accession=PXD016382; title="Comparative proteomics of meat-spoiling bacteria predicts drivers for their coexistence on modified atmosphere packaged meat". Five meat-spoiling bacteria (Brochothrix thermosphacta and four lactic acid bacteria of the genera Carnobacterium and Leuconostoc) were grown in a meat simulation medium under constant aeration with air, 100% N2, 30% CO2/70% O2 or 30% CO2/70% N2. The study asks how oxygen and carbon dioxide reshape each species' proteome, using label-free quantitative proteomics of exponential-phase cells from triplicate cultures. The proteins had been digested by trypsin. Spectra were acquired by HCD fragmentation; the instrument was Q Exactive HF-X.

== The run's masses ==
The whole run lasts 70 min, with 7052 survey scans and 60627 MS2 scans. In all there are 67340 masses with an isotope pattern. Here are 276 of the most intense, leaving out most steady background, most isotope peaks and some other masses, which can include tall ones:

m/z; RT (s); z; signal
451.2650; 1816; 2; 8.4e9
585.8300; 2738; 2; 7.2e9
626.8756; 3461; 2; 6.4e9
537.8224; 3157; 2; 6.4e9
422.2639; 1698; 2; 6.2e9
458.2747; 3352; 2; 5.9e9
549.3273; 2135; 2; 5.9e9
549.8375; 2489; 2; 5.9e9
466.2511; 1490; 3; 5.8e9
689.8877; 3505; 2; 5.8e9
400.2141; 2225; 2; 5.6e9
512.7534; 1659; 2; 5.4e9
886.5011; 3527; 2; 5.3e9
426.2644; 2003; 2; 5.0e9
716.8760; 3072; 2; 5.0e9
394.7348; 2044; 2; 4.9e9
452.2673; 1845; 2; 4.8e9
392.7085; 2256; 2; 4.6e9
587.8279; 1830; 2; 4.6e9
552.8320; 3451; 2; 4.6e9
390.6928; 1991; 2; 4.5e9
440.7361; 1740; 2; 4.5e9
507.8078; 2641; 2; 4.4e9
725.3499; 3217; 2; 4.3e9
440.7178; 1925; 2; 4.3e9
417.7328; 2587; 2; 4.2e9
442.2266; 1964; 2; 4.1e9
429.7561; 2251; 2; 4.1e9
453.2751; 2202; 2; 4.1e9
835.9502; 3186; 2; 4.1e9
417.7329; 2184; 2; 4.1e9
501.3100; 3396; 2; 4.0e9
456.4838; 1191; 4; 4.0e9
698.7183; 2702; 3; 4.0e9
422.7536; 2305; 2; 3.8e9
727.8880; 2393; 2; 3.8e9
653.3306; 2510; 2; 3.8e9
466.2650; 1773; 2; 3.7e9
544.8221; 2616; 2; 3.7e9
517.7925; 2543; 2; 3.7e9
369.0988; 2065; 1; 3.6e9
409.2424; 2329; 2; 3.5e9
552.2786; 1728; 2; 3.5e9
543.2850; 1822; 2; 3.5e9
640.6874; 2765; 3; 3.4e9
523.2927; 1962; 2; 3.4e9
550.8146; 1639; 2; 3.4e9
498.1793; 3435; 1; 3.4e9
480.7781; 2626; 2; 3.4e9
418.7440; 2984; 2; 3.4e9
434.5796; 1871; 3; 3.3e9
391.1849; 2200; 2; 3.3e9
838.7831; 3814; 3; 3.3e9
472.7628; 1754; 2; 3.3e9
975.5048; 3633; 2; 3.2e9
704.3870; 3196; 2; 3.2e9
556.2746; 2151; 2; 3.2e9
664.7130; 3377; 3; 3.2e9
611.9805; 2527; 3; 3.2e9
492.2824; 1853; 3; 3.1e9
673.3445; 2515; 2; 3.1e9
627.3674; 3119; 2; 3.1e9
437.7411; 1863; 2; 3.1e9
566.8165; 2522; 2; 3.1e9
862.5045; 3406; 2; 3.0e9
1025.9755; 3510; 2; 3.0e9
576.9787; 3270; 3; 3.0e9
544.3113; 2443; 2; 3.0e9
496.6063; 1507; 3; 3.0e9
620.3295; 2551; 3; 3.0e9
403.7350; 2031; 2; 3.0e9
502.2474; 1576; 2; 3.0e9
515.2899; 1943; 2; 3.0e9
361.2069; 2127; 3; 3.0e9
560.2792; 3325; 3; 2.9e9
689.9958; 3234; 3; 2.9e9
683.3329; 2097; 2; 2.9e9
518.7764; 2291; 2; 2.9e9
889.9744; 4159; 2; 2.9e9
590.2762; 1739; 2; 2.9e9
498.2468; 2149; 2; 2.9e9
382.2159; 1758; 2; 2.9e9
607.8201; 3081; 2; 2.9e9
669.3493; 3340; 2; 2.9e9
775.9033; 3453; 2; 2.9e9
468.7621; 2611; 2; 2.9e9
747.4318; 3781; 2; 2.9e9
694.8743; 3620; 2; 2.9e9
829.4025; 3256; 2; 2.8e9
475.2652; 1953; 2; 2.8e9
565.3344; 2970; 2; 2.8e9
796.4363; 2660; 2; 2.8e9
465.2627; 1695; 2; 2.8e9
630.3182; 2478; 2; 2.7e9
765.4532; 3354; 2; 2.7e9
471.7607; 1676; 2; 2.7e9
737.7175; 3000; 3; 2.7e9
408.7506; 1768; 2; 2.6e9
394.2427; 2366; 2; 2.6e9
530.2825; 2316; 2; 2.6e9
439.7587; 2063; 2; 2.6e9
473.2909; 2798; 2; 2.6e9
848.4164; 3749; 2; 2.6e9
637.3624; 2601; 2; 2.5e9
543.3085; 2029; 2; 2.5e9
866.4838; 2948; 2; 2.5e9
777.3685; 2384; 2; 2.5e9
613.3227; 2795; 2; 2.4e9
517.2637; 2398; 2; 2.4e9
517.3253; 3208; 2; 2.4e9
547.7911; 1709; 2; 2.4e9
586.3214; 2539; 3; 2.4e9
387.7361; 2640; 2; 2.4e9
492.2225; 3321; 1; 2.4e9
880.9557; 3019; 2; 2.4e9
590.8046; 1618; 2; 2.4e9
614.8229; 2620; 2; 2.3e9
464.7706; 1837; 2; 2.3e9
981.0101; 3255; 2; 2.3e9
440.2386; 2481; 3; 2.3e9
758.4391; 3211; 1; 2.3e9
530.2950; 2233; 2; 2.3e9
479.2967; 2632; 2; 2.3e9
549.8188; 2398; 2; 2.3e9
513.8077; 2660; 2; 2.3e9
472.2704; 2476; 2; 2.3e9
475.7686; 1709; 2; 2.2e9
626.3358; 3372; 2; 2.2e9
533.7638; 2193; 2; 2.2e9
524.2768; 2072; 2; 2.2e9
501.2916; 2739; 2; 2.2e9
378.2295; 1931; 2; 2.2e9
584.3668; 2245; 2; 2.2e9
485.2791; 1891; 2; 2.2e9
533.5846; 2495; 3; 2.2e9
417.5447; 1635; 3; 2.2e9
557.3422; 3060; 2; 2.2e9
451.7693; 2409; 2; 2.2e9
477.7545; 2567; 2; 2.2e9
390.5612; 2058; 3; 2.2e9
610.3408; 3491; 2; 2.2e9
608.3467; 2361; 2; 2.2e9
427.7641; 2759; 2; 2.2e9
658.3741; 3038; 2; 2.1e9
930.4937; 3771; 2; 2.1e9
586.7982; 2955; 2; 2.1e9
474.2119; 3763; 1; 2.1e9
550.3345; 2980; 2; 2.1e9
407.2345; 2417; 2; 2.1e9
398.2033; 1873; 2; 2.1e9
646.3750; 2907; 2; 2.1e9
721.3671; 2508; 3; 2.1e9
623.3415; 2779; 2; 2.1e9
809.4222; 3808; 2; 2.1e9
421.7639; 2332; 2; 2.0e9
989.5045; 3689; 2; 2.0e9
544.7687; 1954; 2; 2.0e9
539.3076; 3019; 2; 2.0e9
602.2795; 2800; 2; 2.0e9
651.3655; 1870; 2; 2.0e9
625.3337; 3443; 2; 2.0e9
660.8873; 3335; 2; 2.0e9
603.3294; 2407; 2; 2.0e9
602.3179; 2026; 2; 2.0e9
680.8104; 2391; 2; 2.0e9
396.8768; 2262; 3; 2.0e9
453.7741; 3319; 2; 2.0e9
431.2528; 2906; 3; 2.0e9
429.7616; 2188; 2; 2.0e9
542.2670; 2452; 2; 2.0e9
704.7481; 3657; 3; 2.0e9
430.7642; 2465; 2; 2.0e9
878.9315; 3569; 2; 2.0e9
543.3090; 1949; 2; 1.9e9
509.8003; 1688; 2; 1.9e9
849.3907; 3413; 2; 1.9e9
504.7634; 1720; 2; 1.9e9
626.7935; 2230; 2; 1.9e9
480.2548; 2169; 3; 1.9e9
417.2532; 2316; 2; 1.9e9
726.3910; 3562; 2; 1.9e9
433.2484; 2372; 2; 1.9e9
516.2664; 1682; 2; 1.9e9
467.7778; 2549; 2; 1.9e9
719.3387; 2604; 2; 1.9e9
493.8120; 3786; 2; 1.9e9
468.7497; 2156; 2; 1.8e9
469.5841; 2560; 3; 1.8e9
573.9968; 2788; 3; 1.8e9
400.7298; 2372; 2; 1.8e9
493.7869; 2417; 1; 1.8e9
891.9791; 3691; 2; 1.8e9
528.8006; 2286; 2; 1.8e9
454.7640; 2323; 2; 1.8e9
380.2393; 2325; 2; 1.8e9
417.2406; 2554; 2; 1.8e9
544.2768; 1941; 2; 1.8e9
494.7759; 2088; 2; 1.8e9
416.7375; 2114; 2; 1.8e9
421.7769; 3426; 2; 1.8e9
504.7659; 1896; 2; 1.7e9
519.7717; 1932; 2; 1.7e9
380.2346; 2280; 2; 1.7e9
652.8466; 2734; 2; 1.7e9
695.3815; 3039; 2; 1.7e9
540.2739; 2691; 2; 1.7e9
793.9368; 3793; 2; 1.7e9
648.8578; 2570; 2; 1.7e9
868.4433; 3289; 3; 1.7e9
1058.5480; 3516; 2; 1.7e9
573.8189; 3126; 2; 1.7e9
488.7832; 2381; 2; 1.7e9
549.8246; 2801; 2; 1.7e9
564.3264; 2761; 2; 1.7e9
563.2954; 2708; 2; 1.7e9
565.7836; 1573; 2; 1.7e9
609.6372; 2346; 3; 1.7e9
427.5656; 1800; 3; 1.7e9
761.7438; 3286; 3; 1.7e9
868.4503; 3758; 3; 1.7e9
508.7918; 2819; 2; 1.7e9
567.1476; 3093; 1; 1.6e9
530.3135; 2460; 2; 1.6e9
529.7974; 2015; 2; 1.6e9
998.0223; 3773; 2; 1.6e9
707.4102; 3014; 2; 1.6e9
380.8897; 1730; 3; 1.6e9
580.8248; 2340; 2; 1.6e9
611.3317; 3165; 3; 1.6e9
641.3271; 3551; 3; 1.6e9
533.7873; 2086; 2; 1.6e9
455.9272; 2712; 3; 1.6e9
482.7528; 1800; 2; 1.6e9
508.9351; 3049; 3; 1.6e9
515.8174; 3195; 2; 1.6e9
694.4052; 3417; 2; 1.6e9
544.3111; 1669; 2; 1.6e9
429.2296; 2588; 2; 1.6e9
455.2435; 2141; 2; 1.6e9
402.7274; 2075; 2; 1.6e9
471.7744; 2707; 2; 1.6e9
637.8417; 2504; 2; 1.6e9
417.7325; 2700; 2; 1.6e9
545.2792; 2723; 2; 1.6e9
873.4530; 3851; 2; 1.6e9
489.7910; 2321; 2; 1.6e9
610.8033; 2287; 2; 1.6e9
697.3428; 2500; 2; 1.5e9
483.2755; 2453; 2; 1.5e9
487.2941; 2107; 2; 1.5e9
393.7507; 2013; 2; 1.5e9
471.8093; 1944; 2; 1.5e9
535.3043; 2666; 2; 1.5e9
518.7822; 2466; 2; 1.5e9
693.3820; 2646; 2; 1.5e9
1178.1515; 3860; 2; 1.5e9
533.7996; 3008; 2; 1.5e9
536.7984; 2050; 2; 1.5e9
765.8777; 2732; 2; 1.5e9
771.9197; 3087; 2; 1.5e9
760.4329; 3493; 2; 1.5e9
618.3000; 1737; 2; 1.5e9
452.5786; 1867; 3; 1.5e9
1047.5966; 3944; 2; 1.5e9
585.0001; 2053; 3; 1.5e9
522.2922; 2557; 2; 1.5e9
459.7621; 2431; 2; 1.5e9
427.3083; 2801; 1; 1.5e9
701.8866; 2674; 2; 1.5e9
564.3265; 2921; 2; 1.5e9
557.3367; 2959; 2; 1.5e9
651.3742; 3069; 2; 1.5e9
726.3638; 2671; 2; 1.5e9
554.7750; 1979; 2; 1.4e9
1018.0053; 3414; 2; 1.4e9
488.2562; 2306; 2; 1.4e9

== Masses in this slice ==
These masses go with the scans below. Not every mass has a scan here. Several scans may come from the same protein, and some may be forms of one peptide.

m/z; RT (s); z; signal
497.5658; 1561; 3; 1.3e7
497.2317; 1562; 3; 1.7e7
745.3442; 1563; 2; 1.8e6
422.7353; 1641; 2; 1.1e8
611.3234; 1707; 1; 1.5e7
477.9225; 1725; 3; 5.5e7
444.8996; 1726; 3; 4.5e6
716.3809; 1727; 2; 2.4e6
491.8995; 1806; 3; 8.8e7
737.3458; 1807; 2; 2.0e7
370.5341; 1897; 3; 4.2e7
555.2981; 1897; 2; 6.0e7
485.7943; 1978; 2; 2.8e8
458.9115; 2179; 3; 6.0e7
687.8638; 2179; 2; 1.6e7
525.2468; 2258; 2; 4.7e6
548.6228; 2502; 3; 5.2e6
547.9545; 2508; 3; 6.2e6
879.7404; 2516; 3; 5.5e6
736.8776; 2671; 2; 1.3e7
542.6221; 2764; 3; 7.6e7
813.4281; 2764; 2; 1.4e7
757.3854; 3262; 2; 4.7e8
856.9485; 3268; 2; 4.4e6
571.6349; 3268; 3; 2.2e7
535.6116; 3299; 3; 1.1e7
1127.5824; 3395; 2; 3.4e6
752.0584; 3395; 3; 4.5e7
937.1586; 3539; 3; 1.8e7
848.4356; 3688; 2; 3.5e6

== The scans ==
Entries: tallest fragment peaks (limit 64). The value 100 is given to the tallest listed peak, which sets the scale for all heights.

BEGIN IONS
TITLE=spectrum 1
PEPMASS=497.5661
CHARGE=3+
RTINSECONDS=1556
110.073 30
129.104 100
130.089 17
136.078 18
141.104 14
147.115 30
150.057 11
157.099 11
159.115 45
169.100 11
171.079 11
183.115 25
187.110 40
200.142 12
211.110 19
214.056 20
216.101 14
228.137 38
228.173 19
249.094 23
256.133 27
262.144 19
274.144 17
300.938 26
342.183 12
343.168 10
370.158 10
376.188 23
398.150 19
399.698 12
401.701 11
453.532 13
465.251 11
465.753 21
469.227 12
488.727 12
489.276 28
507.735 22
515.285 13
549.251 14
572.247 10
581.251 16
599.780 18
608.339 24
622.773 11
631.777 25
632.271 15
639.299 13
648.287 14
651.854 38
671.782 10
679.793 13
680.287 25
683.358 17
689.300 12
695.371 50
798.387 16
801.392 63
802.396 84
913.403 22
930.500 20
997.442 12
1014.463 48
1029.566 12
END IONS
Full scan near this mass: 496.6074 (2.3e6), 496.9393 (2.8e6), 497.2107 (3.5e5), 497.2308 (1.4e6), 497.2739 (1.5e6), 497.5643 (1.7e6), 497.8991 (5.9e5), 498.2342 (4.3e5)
Peak assignments:
ion	m/z
y1-H2O+	129.104
y9+	1014.463
b2+	228.137
immonium H	110.073
y1+	147.115
y4+	489.276
y12-NH3++	680.287
y11++	631.777
y3+	376.188
y8+	913.403
y9++	507.735
b2-NH3+	211.110
y2+	262.144
y11-CH4SO++	599.780
y1-NH3+	130.089
y6+	683.358
y10++	581.251
y7+	798.387
y10-CH4SO++	549.251
y12-H2O++	679.793
a2+	200.142
y9-NH3+	997.442
y7++	399.698
y6++	342.183
y11-H2O++	622.773
y10-H2O++	572.247
int(LND)	343.168
Leading candidate: INTM[+15.9949]TDDGHLNDK via the M+1 peak (confidence 0.99)
Source protein: Valine--tRNA ligase (valS, A0AB35FX62)

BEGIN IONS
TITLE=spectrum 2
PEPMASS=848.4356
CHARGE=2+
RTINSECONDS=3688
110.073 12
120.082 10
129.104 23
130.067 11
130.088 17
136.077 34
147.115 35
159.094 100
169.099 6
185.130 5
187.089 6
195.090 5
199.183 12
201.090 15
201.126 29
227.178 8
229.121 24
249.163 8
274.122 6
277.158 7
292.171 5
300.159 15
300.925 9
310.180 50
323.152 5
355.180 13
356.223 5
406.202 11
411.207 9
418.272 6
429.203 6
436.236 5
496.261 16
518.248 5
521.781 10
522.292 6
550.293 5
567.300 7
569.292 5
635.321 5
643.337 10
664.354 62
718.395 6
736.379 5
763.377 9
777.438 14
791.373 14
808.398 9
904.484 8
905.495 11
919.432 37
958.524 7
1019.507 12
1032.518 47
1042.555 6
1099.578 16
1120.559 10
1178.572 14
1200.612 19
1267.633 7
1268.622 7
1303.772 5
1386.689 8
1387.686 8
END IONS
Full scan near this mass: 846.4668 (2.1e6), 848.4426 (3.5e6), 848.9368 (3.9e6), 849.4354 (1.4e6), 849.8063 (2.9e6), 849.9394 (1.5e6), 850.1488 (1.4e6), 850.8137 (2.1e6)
Peak assignments:
ion	m/z
immonium W	159.094
y5+	664.354
y2+	310.180
b8+	1032.518
b7+	919.432
y1+	147.115
immonium Y	136.077
y1-H2O+	129.104
b10+	1200.612
y1-NH3+	130.088
y3+	496.261
y9+	1099.578
b6+	791.373
y6+	777.438
int(PAW)	355.180
immonium H	110.073
y7+	905.495
y8++	521.781
y10++	643.337
a6+	763.377
b3+	411.207
b11+ isotope	1387.686
b11+	1386.689
y4+	567.300
y8+	1042.555
int(PA)	169.099
int(PAWY)	518.248
int(GHQ)	323.152
y9++	550.293
int(GH)	195.090
int(GHQI)	436.236
y11++	736.379
y2-H2O+	292.171
Leading candidate: [-17.0265]-QLWWGHQIPAWYK (confidence 0.99)
Source protein: Valine--tRNA ligase (valS, A0AB35FX62)
Further peaks fit a co-eluting peptide: DIAEFTDWNWSALK, 2+, precursor 848.41. Ions: b2+ 229.121, b3+ 300.159, y4+ 418.272, b4+ 429.203, y6+ 718.395, y7+ 904.484, y8+ 1019.507, y9+ 1120.559, y10+ 1267.633

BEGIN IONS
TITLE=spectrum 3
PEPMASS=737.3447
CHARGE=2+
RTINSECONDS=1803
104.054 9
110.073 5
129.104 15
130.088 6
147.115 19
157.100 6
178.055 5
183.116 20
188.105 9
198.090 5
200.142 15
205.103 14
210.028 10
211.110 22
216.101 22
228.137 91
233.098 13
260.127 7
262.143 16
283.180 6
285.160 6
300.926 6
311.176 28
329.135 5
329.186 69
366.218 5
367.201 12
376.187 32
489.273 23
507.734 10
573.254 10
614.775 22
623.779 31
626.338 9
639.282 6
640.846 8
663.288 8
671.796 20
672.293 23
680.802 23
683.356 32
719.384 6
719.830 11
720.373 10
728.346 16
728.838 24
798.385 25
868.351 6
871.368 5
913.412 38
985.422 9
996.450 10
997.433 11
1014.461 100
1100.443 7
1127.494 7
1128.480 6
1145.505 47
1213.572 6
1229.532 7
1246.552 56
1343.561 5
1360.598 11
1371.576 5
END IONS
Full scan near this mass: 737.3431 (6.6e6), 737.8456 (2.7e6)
Peak assignments:
ion	m/z
y9+	1014.461
b2+	228.137
b3+	329.186
y11+	1246.552
y10+	1145.505
y8+	913.412
y6+	683.356
y3+	376.187
y11++	623.779
b3-H2O+	311.176
y7+	798.385
precursor-NH3++	728.838
y12++	680.802
y4+	489.273
y12-NH3++	672.293
int(NT)	216.101
y11-H2O++	614.775
b2-NH3+	211.110
y12-H2O++	671.796
y1+	147.115
y2+	262.143
precursor-H2O++	728.346
a2+	200.142
y1-H2O+	129.104
int(TM-CO)	205.103
int(TM)	233.098
y12+	1360.598
y9-NH3+	997.433
y9-H2O+	996.450
y9++	507.734
y10++	573.254
int(NT-CO)	188.105
b9+	985.422
immonium M	104.054
y5+	626.338
y10-H2O+	1127.494
y11-NH3+	1229.532
y10-NH3+	1128.480
y1-NH3+	130.088
immonium H	110.073
int(NT-H2O)	198.090
y12-NH3+	1343.561
Leading candidate: INTMTDDGHLNDK (confidence 0.99)
Source protein: Valine--tRNA ligase (valS, A0AB35FX62)

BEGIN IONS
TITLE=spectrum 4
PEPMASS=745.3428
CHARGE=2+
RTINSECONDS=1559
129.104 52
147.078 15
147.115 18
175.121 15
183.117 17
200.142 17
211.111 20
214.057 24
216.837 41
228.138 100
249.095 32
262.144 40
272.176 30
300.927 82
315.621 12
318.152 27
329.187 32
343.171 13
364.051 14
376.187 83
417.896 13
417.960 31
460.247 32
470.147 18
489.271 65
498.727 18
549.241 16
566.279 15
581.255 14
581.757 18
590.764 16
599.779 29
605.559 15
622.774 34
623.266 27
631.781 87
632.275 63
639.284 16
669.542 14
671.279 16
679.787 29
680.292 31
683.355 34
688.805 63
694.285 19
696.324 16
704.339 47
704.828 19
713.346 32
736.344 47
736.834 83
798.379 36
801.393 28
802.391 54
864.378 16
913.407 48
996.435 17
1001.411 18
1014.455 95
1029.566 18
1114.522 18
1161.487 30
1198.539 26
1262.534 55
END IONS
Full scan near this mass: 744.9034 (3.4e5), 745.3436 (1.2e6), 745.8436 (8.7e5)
Against scan 3, the neutral mass is about 16.00 Da heavier. The peaks in common include scan 3's y1+, y2+, y3+, y4+, y6+, y7+, y8+ and y9+. Moved by the same mass, divided by the ion's charge: that scan's b9+ to 1001.411, y10+ to 1161.487, y10++ to 581.255, y11+ to 1262.534, y11++ to 631.781.
Peak assignments:
ion	m/z
b2+	228.138
y9+	1014.455
y11++	631.781
y3+	376.187
precursor-NH3++	736.834
y4+	489.271
y12++	688.805
y11+	1262.534
y1-H2O+	129.104
y8+	913.407
precursor-H2O++	736.344
y2+	262.144
y7+	798.379
y11-H2O++	622.774
y6+	683.355
b3+	329.187
precursor-CH4SO++	713.346
int(TM[+15.9949])	249.095
y12-NH3++	680.292
y10+	1161.487
y12-H2O++	679.787
y11-CH4SO++	599.779
y11-NH3++	623.266
b2-NH3+	211.111
y1+	147.115
b9+	1001.411
y9-H2O++	498.727
y10++ isotope	581.757
a2+	200.142
y9-H2O+	996.435
b10-NH3++	549.241
y10++	581.255
Leading candidate: INTM[+15.9949]TDDGHLNDK (confidence 0.99)
Source protein: Valine--tRNA ligase (valS, A0AB35FX62)

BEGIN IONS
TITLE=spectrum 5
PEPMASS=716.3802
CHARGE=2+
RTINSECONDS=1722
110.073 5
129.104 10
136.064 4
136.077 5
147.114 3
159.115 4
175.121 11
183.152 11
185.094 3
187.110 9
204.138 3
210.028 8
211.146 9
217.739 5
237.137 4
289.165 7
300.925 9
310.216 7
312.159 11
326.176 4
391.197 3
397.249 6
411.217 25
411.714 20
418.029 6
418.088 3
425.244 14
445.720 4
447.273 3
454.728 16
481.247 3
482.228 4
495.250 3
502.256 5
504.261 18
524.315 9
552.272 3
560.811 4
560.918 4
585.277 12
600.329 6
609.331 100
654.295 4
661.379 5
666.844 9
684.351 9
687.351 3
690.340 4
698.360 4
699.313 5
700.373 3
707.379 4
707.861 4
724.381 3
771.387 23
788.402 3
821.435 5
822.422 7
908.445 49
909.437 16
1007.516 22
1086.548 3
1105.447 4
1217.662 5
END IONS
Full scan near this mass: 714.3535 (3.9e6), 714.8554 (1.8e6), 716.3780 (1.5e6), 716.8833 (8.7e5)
Peak assignments:
ion	m/z
y11++	609.331
y8+	908.445
y7+	771.387
y9+	1007.516
y9++	504.261
y8++	454.728
b4+	425.244
y5+	585.277
y1+	175.121
b3+	312.159
int(PI-CO)	183.152
b5+	524.315
a2+	187.110
int(PI)	211.146
y12++	666.844
y6+	684.351
int(PIV)	310.216
y11-H2O++	600.329
a4+	397.249
b6+	661.379
immonium H	110.073
y11+	1217.662
precursor-NH3++	707.861
y8-H2O++	445.720
int(DPI)	326.176
int(VH)	237.137
precursor-H2O++	707.379
y3+	391.197
y9-H2O++	495.250
Leading candidate: VDPIVHSVGHSER (confidence 0.99)
Source protein: Valine--tRNA ligase (valS, A0AB35FX62)

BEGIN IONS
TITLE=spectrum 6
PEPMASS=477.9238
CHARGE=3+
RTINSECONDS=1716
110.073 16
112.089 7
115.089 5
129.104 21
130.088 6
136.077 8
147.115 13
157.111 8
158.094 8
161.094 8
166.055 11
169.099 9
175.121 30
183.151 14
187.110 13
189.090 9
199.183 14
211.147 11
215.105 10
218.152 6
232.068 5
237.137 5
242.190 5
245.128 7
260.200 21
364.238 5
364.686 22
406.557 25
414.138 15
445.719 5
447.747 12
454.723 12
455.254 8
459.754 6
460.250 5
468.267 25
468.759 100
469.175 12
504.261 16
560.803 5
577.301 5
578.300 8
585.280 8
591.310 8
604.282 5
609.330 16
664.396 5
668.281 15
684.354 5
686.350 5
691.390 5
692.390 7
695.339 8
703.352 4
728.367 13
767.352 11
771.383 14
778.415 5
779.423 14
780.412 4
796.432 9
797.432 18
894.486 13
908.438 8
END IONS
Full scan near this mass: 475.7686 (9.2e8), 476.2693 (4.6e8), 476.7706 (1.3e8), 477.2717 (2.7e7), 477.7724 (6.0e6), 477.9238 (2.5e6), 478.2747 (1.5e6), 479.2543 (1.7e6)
The same neutral mass as scan 5, at another charge and at about the same time. The peaks in common include scan 5's y1+, y5+, y6+, y7+, y8+, y8++, y9++ and y11++.
Peak assignments:
ion	m/z
y1+	175.121
y11+++	406.557
immonium H	110.073
y11++	609.330
y9++	504.261
y7+	771.383
a2+	187.110
y8++	454.723
b2+	215.105
y1-NH3+	158.094
y1-H2O+	157.111
y5+	585.280
y8+	908.438
immonium R-NH3	112.089
y6+	684.354
y8-H2O++	445.719
y10++	560.803
Leading candidate: VDPIVHSVGHSER (confidence 0.99)
Source protein: Valine--tRNA ligase (valS, A0AB35FX62)

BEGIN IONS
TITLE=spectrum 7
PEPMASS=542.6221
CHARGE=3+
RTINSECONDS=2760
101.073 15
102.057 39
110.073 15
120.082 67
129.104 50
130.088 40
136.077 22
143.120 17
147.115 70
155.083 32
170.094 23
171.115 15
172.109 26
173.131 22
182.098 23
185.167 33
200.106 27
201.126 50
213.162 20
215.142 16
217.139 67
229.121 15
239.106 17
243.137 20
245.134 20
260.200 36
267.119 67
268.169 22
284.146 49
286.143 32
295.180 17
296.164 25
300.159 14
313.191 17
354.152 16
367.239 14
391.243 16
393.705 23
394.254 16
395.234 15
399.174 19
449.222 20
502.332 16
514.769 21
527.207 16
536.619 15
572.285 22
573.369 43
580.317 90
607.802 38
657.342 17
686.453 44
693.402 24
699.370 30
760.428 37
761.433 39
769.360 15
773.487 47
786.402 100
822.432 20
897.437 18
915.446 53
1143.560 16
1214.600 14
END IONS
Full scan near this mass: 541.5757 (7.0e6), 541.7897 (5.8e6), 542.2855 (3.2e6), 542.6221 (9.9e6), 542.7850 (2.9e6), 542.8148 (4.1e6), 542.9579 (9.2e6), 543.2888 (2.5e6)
Peak assignments:
ion	m/z
y7+	786.402
b6-H2O+	580.317
y1+	147.115
int(ML-CO)	217.139
y8+	915.446
y1-H2O+	129.104
int(DL-CO)	201.126
y1-NH3+	130.088
immonium E	102.057
y11++	607.802
y2+	260.200
int(IV-CO)	185.167
int(VAD)	286.143
y6+	699.370
b2+	200.106
a2+	172.109
b3-NH3+	296.164
b7-H2O+	693.402
y7++	393.705
y10++	572.285
y9++	514.769
y8-H2O++	449.222
int(LE)	243.137
int(IV)	213.162
int(ML)	245.134
y8-H2O+	897.437
b3+	313.191
int(VA-CO)	143.120
b3-H2O+	295.180
y12++	657.342
b4-H2O+	394.254
y10+	1143.560
y3+	391.243
int(LE-CO)	215.142
b4-NH3+	395.234
precursor-H2O+++	536.619
int(VA)	171.115
immonium H	110.073
a1+	101.073
int(DL)	229.121
int(ADL)	300.159
y11+	1214.600
Leading candidate: QAIVADLESGNHMLK (confidence 0.99)
Source protein: Valine--tRNA ligase (valS, A0AB35FX62)

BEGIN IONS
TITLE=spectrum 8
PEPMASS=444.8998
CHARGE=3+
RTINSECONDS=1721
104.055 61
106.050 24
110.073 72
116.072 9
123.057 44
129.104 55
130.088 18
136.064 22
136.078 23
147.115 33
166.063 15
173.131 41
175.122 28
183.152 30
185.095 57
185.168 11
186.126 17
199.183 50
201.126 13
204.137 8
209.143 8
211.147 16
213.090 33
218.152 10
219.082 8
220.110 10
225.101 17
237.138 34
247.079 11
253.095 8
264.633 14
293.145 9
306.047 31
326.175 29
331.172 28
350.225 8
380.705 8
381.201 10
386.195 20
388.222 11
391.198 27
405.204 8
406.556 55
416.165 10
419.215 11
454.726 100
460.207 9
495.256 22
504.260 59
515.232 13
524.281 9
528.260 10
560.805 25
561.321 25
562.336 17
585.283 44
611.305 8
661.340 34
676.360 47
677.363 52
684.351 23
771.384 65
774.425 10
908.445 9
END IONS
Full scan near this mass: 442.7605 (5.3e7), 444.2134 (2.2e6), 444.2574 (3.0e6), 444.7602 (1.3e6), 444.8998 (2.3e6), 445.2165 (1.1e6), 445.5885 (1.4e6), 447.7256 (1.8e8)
Relative to scan 5, the neutral mass is about 99.07 Da lighter. The two peak together, so the shorter may have broken off the longer in the ion source. The peaks in common include scan 5's y1+, y3+, y5+, y6+, y7+, y8+, y8++ and y9++. Moved by the same mass: scan 5's b3+ to 213.090 (b2+ here), b4+ to 326.175 (b3+ here).
Peak assignments:
ion	m/z
y8++	454.726
immonium H	110.073
y7+	771.384
y9++	504.260
a2+	185.095
y11+++	406.556
y5+	585.283
b2+	213.090
b3+	326.175
y1+	175.122
y3+	391.198
y10++	560.805
y6+	684.351
y9-H2O++	495.256
y7++	386.195
y4++	264.633
y4+	528.260
y5++	293.145
y8+	908.445
int(IVH)	350.225
Leading candidate: DPIVHSVGHSER (confidence 0.99)
Source protein: Valine--tRNA ligase (valS, A0AB35FX62)

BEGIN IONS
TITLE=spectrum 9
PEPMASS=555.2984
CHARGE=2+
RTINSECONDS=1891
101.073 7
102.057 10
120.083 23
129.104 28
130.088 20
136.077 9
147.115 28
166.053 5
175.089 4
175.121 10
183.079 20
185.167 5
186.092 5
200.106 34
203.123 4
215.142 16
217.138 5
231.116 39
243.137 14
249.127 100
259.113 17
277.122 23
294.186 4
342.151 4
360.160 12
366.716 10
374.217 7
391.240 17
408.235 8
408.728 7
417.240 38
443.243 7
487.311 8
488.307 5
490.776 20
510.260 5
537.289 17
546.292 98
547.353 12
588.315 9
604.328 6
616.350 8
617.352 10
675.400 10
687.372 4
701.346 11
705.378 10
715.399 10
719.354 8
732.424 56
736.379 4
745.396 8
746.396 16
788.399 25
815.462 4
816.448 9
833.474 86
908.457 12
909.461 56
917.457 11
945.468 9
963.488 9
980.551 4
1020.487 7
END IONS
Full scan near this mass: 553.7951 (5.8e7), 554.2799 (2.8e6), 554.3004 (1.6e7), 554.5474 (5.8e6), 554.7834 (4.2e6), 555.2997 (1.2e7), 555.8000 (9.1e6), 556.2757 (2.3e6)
Peak assignments:
ion	m/z
a2+	249.127
precursor-H2O++	546.292
y7+	833.474
y6+	732.424
y7++	417.240
y1+	147.115
y1-H2O+	129.104
immonium F	120.083
b2+	277.122
y8++	490.776
y1-NH3+	130.088
y3+	391.240
b2-H2O+	259.113
b3-H2O+	360.160
b6-H2O+	701.346
a1+	102.057
y6++	366.716
y5+	675.400
y6-NH3+	715.399
b8+	963.488
y7-NH3+	816.448
b8-H2O+	945.468
b6+	719.354
y7-H2O++	408.235
immonium Q	101.073
y7-NH3++	408.728
int(TGQR)	443.243
int(GQ)	186.092
y8+	980.551
y2+	294.186
y7-H2O+	815.462
Leading candidate: EFTGQRPFK (confidence 0.99)
Source protein: Valine--tRNA ligase (valS, A0AB35FX62)

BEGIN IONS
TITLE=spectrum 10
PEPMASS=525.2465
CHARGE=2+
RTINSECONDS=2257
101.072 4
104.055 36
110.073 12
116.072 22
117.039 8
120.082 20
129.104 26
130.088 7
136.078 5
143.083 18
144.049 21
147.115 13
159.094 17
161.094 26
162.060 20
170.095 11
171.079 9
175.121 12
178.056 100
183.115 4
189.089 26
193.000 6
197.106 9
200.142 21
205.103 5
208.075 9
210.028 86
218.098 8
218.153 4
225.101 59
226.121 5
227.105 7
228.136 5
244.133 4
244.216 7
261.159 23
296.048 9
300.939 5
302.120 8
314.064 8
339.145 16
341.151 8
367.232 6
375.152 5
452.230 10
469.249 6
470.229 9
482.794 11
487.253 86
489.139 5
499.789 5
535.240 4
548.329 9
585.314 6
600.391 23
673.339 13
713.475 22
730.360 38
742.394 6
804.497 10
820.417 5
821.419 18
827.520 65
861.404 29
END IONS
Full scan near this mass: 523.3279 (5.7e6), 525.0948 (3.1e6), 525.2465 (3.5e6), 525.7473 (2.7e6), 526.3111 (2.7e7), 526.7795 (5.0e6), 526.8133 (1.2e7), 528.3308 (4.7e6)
Peak assignments:
ion	m/z
y4+	487.253
y6+	730.360
immonium M	104.055
y7+	861.404
a2+	161.094
b2+	189.089
y1-H2O+	129.104
y2+	261.159
immonium W	159.094
y5+	673.339
y1+	147.115
y4-NH3+	470.229
b2-H2O+	171.079
int(PEN)	341.151
b3-H2O+	302.120
y1-NH3+	130.088
y4-H2O+	469.249
int(MGW)	375.152
y4++	244.133
Leading candidate: STMGWPENK (confidence 0.99)
Source protein: Valine--tRNA ligase (valS, A0AB35FX62)

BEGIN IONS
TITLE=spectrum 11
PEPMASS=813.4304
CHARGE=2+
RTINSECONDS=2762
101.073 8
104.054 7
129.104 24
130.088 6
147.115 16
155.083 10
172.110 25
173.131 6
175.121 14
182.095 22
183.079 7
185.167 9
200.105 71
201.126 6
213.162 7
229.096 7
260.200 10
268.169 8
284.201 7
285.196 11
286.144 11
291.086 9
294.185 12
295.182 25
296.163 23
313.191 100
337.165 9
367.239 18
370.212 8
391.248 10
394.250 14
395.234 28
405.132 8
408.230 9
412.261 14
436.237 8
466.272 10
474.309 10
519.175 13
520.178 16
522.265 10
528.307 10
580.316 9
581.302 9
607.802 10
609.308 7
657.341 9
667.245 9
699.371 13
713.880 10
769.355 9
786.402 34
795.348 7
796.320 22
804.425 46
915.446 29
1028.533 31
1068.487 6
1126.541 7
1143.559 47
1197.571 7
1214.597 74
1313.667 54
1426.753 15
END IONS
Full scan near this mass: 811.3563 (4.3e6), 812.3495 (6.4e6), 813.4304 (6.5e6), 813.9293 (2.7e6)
The same neutral mass as scan 7, in a different charge state and at about the same time. Shared peaks include scan 7's y2+, y6+, y7+, y8+, y10+, y11+, y11++ and y12++.
Peak assignments:
ion	m/z
b3+	313.191
y11+	1214.597
b2+	200.105
y12+	1313.667
y10+	1143.559
precursor-H2O++	804.425
y7+	786.402
y9+	1028.533
y8+	915.446
b4-NH3+	395.234
a2+	172.110
b3-H2O+	295.182
y1-H2O+	129.104
b3-NH3+	296.163
b2-H2O+	182.095
y1+	147.115
y13+	1426.753
b4-H2O+	394.250
b4+	412.261
y6+	699.371
a3+	285.196
int(VAD)	286.144
b5-NH3+	466.272
y4+	528.307
y2+	260.200
y13++	713.880
y11++	607.802
b6-H2O+	580.316
y12++	657.341
b6-NH3+	581.302
int(IV-CO)	185.167
a1+	101.073
y11-NH3+	1197.571
immonium M	104.054
b2-NH3+	183.079
int(IV)	213.162
b12-H2O++	609.308
y10-NH3+	1126.541
int(AIV)	284.201
y1-NH3+	130.088
Leading candidate: QAIVADLESGNHMLK (confidence 0.99)
Source protein: Valine--tRNA ligase (valS, A0AB35FX62)

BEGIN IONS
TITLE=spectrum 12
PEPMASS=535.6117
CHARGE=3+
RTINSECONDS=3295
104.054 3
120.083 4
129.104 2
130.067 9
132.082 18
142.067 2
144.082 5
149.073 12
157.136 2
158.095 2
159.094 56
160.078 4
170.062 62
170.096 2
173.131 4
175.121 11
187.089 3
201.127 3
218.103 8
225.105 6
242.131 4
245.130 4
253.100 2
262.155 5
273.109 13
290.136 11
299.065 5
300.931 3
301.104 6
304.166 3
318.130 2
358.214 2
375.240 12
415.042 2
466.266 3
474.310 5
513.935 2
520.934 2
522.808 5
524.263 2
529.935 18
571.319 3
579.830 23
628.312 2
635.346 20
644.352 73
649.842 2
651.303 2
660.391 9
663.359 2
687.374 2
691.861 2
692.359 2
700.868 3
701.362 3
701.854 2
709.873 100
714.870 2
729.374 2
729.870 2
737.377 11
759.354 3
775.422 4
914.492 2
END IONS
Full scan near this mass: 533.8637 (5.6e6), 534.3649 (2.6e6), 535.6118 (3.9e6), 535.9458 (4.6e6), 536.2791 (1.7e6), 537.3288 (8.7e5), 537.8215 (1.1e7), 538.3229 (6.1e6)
Peak assignments:
ion	m/z
y11++	709.873
y10++	644.352
immonium W	159.094
y9++	579.830
y10-H2O++	635.346
precursor-NH3+++	529.935
y3+	375.240
a2+	290.136
y1+	175.121
y5+	660.391
y4+	474.310
y2+	262.155
y8++	522.808
y6+	775.422
int(IS-CO)	173.131
y2-NH3+	245.130
y7++	466.266
y11-NH3++	701.362
y9-NH3++	571.319
y11-H2O++	700.868
immonium M	104.054
int(IS)	201.127
y1-NH3+	158.095
y7-NH3+	914.492
b2+	318.130
y3-NH3+	358.214
Leading candidate: WMENIRDWVISR (confidence 0.99)
Source protein: Valine--tRNA ligase (valS, A0AB35FX62)

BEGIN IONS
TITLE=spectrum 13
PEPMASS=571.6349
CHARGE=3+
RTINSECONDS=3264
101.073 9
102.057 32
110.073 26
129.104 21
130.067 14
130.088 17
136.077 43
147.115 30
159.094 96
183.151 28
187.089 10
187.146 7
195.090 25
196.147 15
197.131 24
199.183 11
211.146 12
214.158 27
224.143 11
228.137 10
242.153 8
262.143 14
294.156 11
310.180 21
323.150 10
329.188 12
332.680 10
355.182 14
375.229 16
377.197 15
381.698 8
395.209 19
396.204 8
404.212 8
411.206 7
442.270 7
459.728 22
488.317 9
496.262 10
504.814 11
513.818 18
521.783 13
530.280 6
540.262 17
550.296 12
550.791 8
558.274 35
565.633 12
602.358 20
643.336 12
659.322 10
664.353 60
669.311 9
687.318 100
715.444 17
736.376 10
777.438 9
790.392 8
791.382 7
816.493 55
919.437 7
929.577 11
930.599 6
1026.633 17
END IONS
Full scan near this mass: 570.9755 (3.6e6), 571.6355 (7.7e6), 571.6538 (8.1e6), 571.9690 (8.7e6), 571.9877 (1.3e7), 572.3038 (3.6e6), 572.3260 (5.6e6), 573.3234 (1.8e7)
Compared with scan 2, this peptide measures about 17.03 Da heavier. The peaks in common include scan 2's y2+, y3+, y5+, y6+, y8++, y9++, y10++ and y11++.
Peak assignments:
ion	m/z
immonium W	159.094
y5+	664.353
immonium Y	136.077
y1+	147.115
int(IP-CO)	183.151
a2+	214.158
immonium H	110.073
b7-H2O++	459.728
y1-H2O+	129.104
y2+	310.180
y1-NH3+	130.088
int(PAW)	355.182
y8++	521.783
y10++	643.336
int(IP)	211.146
y9++	550.296
precursor-H2O+++	565.633
b2-H2O+	224.143
y5++	332.680
y11++	736.376
int(GHQ)	323.150
y3+	496.262
y6+	777.438
a1+	101.073
b6-H2O+	790.392
b2+	242.153
b7-NH3+	919.437
b3-NH3+	411.206
Leading candidate: QLWWGHQIPAWYK (confidence 0.99)
Source protein: Valine--tRNA ligase (valS, A0AB35FX62)
Further peaks fit a co-eluting peptide: HGVTYEPLTLNILDK, 3+, precursor 571.65. Ions: b2+ 195.090, y2+ 262.143, y3+ 375.229, b4+ 395.209, y4+ 488.317, b5+ 558.274, y5+ 602.358, b6+ 687.318, y6+ 715.444, y7+ 816.493, y8+ 929.577, y9+ 1026.633

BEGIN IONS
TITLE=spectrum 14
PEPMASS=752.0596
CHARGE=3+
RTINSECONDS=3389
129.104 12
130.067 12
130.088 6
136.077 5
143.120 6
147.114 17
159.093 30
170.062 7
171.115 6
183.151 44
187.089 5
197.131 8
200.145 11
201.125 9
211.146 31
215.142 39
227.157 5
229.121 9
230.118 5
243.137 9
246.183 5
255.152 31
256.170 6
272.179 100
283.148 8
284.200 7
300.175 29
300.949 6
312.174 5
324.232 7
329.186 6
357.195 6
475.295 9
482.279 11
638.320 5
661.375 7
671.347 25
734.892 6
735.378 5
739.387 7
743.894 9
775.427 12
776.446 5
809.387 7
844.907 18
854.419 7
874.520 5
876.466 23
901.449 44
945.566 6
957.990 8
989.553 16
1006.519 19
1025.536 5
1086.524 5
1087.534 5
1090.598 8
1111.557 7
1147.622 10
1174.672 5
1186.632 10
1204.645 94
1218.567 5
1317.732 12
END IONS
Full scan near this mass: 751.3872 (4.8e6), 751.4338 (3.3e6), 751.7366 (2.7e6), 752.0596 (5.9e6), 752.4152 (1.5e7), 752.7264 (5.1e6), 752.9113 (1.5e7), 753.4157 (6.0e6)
Peak assignments:
ion	m/z
y16++	901.449
a2+	215.142
y18+++	671.347
y18++	1006.519
y15++	844.907
y1+	147.114
y1-H2O+	129.104
b2+	243.137
y17++	957.990
y8+	854.419
y14++	809.387
int(IPI)	324.232
y10+	1111.557
y7+	739.387
y1-NH3+	130.088
immonium Y	136.077
y2+	246.183
Leading candidate: EIPIIADEYVEKDFGTGMVK (confidence 0.99)
Source protein: Valine--tRNA ligase (valS, A0AB35FX62)
Further peaks fit a co-eluting peptide: WLGGTLTNWNTIK, 2+, precursor 752.41. Ions: b2+ 300.175, b3+ 357.195, y4+ 475.295, y5+ 661.375, y7+ 876.466, y8+ 989.553, y9+ 1090.598, y10+ 1147.622, y11+ 1204.645, y12+ 1317.732

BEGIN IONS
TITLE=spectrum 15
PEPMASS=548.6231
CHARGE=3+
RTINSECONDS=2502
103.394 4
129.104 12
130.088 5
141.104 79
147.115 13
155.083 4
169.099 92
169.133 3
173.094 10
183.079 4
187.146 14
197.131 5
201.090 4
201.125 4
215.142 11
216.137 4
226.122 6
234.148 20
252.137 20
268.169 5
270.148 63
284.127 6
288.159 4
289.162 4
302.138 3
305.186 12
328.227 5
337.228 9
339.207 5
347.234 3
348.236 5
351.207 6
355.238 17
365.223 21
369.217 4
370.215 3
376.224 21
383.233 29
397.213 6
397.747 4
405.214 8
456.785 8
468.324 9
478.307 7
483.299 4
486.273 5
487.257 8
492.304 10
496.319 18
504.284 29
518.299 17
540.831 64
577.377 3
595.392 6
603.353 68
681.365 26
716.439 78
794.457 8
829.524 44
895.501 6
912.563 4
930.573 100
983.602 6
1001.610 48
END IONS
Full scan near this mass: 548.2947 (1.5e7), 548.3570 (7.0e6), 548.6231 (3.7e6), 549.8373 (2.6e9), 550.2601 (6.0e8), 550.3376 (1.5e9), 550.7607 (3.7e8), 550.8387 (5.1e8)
Peak assignments: no ion series assigned
Leading candidate: unidentified

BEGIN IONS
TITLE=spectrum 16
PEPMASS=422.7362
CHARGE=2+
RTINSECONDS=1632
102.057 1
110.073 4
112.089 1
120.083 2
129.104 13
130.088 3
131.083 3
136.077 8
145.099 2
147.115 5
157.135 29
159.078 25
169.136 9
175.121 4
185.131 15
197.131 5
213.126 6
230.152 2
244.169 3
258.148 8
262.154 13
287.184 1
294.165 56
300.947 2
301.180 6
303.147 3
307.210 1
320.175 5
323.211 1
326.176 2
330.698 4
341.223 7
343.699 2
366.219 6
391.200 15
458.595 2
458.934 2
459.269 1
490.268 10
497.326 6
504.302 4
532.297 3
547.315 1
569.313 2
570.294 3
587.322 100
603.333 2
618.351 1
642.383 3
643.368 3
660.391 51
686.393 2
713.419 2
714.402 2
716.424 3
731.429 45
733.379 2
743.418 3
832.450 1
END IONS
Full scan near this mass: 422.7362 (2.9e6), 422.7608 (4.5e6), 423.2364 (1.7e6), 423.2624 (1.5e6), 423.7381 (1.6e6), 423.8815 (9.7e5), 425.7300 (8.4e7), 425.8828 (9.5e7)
Peak assignments:
ion	m/z
y5+	587.322
y5++	294.165
b2+	159.078
y3+	391.200
y2+	262.154
y4+	490.268
int(VP-CO)	169.136
b3+	258.148
int(VP)	197.131
y1+	175.121
a2+	131.083
y7+	743.418
y5-NH3+	570.294
y6+	686.393
a3+	230.152
y5-H2O+	569.313
int(PVE)	326.176
y6++	343.699
immonium R-NH3	112.089
immonium E	102.057
Leading candidate: TGVPVESR (confidence 0.99)
Source protein: Valine--tRNA ligase (valS, A0AB35FX62)

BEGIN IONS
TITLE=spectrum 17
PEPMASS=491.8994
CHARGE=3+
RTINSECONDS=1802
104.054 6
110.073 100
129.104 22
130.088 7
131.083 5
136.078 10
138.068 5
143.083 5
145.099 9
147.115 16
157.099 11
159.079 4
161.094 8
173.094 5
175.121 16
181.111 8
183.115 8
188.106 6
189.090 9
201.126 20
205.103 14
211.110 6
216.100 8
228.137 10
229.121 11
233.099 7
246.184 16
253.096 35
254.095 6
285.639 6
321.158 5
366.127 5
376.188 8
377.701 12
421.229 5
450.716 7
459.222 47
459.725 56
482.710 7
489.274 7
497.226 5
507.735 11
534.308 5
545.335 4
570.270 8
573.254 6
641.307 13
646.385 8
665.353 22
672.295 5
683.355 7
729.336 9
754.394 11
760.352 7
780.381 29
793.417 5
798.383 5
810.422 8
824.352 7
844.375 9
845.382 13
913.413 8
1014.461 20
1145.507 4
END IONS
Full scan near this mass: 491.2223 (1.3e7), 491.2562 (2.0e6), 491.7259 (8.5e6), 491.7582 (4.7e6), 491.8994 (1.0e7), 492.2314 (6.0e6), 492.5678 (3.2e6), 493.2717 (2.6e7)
Same neutral mass as scan 3, at another charge and at about the same time. The peaks in common include that scan's y4+, y6+, y7+, y8+, y9+, y9++, y10+ and y10++.
Peak assignments:
ion	m/z
immonium H	110.073
y7-H2O+	780.381
y1-H2O+	129.104
y9+	1014.461
y1+	147.115
y9++	507.735
b2+	228.137
y3+	376.188
y8+	913.413
y6+	683.355
y4+	489.274
y1-NH3+	130.088
y10++	573.254
b2-NH3+	211.110
immonium M	104.054
y7+	798.383
y12-NH3++	672.295
y10+	1145.507
Leading candidate: INTMTDDGHLNDK (confidence 0.99)
Source protein: Valine--tRNA ligase (valS, A0AB35FX62)

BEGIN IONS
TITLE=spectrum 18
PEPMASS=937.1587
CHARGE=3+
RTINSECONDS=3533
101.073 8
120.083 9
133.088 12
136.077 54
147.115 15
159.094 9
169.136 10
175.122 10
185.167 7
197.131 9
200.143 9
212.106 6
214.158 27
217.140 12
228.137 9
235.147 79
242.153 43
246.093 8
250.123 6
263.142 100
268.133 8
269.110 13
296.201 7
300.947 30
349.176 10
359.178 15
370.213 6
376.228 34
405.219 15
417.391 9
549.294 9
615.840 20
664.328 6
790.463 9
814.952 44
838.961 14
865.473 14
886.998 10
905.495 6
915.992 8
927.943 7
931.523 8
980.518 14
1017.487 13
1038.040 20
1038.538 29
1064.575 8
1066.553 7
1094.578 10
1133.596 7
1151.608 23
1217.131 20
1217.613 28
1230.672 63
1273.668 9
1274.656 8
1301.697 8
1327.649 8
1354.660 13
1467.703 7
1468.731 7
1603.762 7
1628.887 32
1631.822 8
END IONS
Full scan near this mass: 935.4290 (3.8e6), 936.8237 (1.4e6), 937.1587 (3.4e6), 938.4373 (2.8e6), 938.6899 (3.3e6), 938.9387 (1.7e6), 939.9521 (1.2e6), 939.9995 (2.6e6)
Peak assignments:
ion	m/z
b2+	263.142
a2+	235.147
y11+	1230.672
immonium Y	136.077
y15++	814.952
b3+	376.228
y15+	1628.887
y19++ isotope	1038.538
y21++	1151.608
y19++	1038.040
y11++	615.840
y22++	1217.131
int(IMN)	359.178
y1+	147.115
y18++	980.518
y16++	865.473
y3+	349.176
y20++	1094.578
int(NL)	228.137
y7+	790.463
y23++	1273.668
int(NL-CO)	200.143
y5+	549.294
int(MN)	246.093
y17++	915.992
y8+	905.495
Leading candidate: YVIMNLDETTPSTLPDLDKLSLSDK via the M+1 peak (confidence 0.99)
Source protein: Valine--tRNA ligase (valS, A0AB35FX62)

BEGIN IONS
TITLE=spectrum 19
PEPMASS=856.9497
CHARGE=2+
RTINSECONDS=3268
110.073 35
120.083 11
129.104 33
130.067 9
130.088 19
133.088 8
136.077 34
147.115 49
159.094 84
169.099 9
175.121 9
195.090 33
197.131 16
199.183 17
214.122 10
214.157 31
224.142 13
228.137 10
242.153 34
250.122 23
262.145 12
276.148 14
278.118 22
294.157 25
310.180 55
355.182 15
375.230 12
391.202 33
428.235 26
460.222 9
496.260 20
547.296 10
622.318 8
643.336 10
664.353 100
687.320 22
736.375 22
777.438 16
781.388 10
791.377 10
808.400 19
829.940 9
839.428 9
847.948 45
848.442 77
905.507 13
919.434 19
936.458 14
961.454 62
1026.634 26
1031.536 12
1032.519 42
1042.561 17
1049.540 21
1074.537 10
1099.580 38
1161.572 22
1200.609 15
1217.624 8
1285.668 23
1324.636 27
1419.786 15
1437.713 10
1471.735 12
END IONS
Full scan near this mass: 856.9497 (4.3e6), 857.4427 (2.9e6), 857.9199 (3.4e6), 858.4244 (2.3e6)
The same neutral mass as scan 13, at another charge and at about the same time. Recurring here: that scan's b2+, y1+, y2+, y3+, y5+, y6+, y10++ and y11++.
Peak assignments:
ion	m/z
y5+	664.353
immonium W	159.094
precursor-NH3++	848.442
y2+	310.180
y1+	147.115
precursor-H2O++	847.948
b8-NH3+	1032.519
y9+	1099.580
immonium H	110.073
b2+	242.153
immonium Y	136.077
y1-H2O+	129.104
a2+	214.157
b3+	428.235
y10+	1285.668
y11++	736.375
b8+	1049.540
y3+	496.260
b7-NH3+	919.434
b6+	808.400
y1-NH3+	130.088
y8+	1042.561
y6+	777.438
b10-NH3+	1200.609
int(PAW)	355.182
b7+	936.458
b2-H2O+	224.142
y7+	905.507
b8-H2O+	1031.536
y11+	1471.735
y10++	643.336
b6-NH3+	791.377
int(PA)	169.099
b7-NH3++	460.222
b10+	1217.624
Leading candidate: QLWWGHQIPAWYK (confidence 0.99)
Source protein: Valine--tRNA ligase (valS, A0AB35FX62)
Further peaks fit a co-eluting peptide: HGVTYEPLTLNILDK, 2+, precursor 856.98. Ions: b2+ 195.090, y2+ 262.145, b3+ 294.157, y3+ 375.230, b6+ 687.320, y9+ 1026.634, y12+ 1419.786

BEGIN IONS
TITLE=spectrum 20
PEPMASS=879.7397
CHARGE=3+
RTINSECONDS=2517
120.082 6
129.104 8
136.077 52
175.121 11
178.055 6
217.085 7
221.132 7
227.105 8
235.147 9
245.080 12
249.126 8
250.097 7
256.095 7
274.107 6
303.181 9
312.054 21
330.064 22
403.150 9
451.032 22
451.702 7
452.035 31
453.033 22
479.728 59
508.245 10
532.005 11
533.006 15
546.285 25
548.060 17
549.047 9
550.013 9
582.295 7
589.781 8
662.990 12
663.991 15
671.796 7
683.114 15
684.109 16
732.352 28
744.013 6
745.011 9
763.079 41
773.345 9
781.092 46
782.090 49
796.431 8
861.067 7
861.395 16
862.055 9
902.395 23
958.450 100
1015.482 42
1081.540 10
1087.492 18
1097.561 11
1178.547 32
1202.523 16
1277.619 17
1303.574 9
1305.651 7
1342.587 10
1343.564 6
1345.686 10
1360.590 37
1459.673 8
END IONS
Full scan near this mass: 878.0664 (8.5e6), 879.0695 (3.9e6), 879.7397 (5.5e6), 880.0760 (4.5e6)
Peak assignments:
ion	m/z
y8+	958.450
y8++	479.728
immonium Y	136.077
b9+	1015.482
y12+	1360.590
b10+	1178.547
y6+	732.352
y4+	546.285
b8+	902.395
y9+	1087.492
b11+	1277.619
y7+	861.395
y10+	1202.523
int(DE)	245.080
y1+	175.121
b9++	508.245
y12-H2O+	1342.587
b7+	773.345
y2+	303.181
y11+	1303.574
int(GTDE)	403.150
b10++	589.781
y13+	1459.673
int(EP)	227.105
int(TD)	217.085
b8++	451.702
int(GTD-H2O)	256.095
y12-H2O++	671.796
y12-NH3+	1343.564
int(GTD)	274.107
Leading candidate: NKGTDQEEIYVGTDEPEGEGWQR (confidence 0.99)
Source protein: Valine--tRNA ligase (valS, A0AB35FX62)

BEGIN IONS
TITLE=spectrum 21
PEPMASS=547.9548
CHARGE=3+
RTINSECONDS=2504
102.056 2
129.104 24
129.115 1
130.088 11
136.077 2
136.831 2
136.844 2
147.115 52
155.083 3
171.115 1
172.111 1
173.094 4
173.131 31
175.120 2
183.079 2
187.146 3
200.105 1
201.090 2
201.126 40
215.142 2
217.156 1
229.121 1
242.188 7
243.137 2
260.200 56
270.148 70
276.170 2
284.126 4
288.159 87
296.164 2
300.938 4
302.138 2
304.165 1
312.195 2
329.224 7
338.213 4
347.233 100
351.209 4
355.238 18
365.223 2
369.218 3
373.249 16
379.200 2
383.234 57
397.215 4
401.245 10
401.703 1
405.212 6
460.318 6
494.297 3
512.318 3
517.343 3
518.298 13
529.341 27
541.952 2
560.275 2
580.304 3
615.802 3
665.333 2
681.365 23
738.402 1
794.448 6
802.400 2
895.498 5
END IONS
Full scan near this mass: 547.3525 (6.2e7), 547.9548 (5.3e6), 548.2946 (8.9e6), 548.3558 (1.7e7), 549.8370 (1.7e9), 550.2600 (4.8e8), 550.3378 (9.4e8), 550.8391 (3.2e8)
Relative to scan 11, this peptide measures about 16.00 Da heavier. The peaks in common include that scan's b2+, y1+ and y2+. Moved by the same mass, divided by the ion's charge: that scan's y7+ to 802.400, y11++ to 615.802, y12++ to 665.333.
Peak assignments:
ion	m/z
y2+	260.200
y1+	147.115
y1-H2O+	129.104
y1-NH3+	130.088
y2-H2O+	242.188
y11++	615.802
y7+	802.400
b2-NH3+	183.079
immonium E	102.056
precursor-H2O+++	541.952
b3-NH3+	296.164
y12++	665.333
y7++	401.703
a2+	172.111
y7-CH4SO+	738.402
b2+	200.105
Leading candidate: QAIVADLESGNHM[+15.9949]LK (confidence 0.90)
Source protein: Valine--tRNA ligase (valS, A0AB35FX62)
Further peaks fit a co-eluting peptide: EATLYLTER, 2+, precursor 548.29. Ions: y1+ 175.120, b2+ 201.090, b3+ 302.138, y2+ 304.165, y3+ 405.212, y4+ 518.298, y5+ 681.365, y6+ 794.448, y7+ 895.498

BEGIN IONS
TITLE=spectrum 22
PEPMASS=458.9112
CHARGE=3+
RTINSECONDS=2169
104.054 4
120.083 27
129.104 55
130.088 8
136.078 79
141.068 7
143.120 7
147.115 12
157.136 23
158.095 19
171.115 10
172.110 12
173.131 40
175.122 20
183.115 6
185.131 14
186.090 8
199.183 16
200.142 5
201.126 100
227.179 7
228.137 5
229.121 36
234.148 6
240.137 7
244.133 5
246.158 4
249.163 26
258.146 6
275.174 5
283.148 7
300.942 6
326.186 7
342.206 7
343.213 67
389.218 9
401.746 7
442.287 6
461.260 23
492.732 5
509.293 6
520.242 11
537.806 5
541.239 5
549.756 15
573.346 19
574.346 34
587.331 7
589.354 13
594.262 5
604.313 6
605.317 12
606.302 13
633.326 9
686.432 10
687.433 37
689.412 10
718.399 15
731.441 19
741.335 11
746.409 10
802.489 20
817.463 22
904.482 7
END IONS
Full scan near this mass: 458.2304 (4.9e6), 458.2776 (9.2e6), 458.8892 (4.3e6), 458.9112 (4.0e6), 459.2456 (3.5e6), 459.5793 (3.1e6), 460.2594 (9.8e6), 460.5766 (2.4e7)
Peak assignments:
ion	m/z
y3+	343.213
immonium F	120.083
y7+	817.463
y1+	175.122
a2+	158.095
y6+	718.399
y5+	589.354
y3++	172.110
b2+	186.090
y3-NH3+	326.186
y4+	442.287
b5-NH3+	541.239
y9++	537.806
y2+	246.158
Leading candidate: NADEKVEFVPAR (confidence 0.99)
Source protein: Valine--tRNA ligase (valS, A0AB35FX62)

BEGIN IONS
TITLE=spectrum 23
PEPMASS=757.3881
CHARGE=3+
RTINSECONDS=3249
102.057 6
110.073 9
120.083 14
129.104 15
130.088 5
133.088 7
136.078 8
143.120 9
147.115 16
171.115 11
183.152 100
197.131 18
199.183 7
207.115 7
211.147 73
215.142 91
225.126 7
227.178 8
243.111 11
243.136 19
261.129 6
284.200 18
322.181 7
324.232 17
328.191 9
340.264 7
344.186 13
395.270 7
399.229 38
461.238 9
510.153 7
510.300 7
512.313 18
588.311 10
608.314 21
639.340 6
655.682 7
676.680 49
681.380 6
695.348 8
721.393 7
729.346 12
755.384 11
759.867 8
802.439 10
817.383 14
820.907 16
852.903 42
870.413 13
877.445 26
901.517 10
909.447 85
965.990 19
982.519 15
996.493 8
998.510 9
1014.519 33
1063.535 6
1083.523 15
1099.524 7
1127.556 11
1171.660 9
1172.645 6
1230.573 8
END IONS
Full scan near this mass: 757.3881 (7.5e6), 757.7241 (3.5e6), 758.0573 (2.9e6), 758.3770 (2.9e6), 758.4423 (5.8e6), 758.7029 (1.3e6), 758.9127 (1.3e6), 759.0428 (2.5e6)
Compared with scan 14, this peptide measures about 15.99 Da heavier. Shared peaks include that scan's b2+ and y1+. Moved by the same mass, divided by the ion's charge: scan 14's y7+ to 755.384, y8+ to 870.413, y10+ to 1127.556, y14++ to 817.383, y15++ to 852.903.
Peak assignments:
ion	m/z
int(IP-CO)	183.152
a2+	215.142
y16++	909.447
int(IP)	211.147
y18+++	676.680
y15++	852.903
y18++	1014.519
y16-CH4SO++	877.445
y6+	608.314
b2+	243.136
y17++	965.990
int(IPI)	324.232
y15-CH4SO++	820.907
y1+	147.115
y18-CH4SO++	982.519
y1-H2O+	129.104
y14++	817.383
immonium F	120.083
y8+	870.413
y7+	755.384
y10+	1127.556
y9+	998.510
int(II)	227.178
y12++	695.348
y13++	759.867
immonium Y	136.078
int(PIIAD)	510.300
int(PIIA)	395.270
b2-H2O+	225.126
int(II-CO)	199.183
b3-H2O+	322.181
a1+	102.057
int(PIIADE)	639.340
y1-NH3+	130.088
Leading candidate: EIPIIADEYVEKDFGTGM[+15.9949]VK (confidence 0.99)
Source protein: Valine--tRNA ligase (valS, A0AB35FX62)

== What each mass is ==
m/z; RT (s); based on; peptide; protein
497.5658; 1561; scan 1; INTM[+15.9949]TDDGHLNDK via the M+1 peak; valS
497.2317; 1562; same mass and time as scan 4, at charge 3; INTM[+15.9949]TDDGHLNDK; valS
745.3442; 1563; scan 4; INTM[+15.9949]TDDGHLNDK; valS
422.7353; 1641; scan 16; TGVPVESR; valS
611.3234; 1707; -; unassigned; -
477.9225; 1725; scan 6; VDPIVHSVGHSER; valS
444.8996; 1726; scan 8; DPIVHSVGHSER; valS
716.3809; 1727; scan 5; VDPIVHSVGHSER; valS
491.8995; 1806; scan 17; INTMTDDGHLNDK; valS
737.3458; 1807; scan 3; INTMTDDGHLNDK; valS
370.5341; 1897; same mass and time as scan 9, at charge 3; EFTGQRPFK; valS
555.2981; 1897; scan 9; EFTGQRPFK; valS
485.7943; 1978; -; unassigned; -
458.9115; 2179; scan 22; NADEKVEFVPAR; valS
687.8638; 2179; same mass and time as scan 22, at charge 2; NADEKVEFVPAR; valS
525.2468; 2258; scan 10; STMGWPENK; valS
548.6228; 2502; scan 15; unassigned; -
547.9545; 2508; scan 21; QAIVADLESGNHM[+15.9949]LK; valS
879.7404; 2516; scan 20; NKGTDQEEIYVGTDEPEGEGWQR; valS
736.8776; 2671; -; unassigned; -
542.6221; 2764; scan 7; QAIVADLESGNHMLK; valS
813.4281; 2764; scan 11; QAIVADLESGNHMLK; valS
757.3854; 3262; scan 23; EIPIIADEYVEKDFGTGM[+15.9949]VK; valS
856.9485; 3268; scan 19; QLWWGHQIPAWYK; valS
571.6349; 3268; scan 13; QLWWGHQIPAWYK; valS
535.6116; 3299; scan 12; WMENIRDWVISR; valS
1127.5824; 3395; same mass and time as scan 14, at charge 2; EIPIIADEYVEKDFGTGMVK; valS
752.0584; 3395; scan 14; EIPIIADEYVEKDFGTGMVK; valS
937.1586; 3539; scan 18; YVIMNLDETTPSTLPDLDKLSLSDK via the M+1 peak; valS
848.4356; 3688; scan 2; [-17.0265]-QLWWGHQIPAWYK; valS

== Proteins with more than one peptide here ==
- Scans 1, 2, 3, 4, 5, 6, 7, 8, 9, 10, 11, 12, 13, 14, 16, 17, 18, 19, 20, 21, 22 and 23: 13 peptides of Valine--tRNA ligase (valS, A0AB35FX62). These scans cover residues 266-285, 306-318, 332-367, 389-400, 408-455, 472-480, 513-521 and 596-620 of its 894 residues.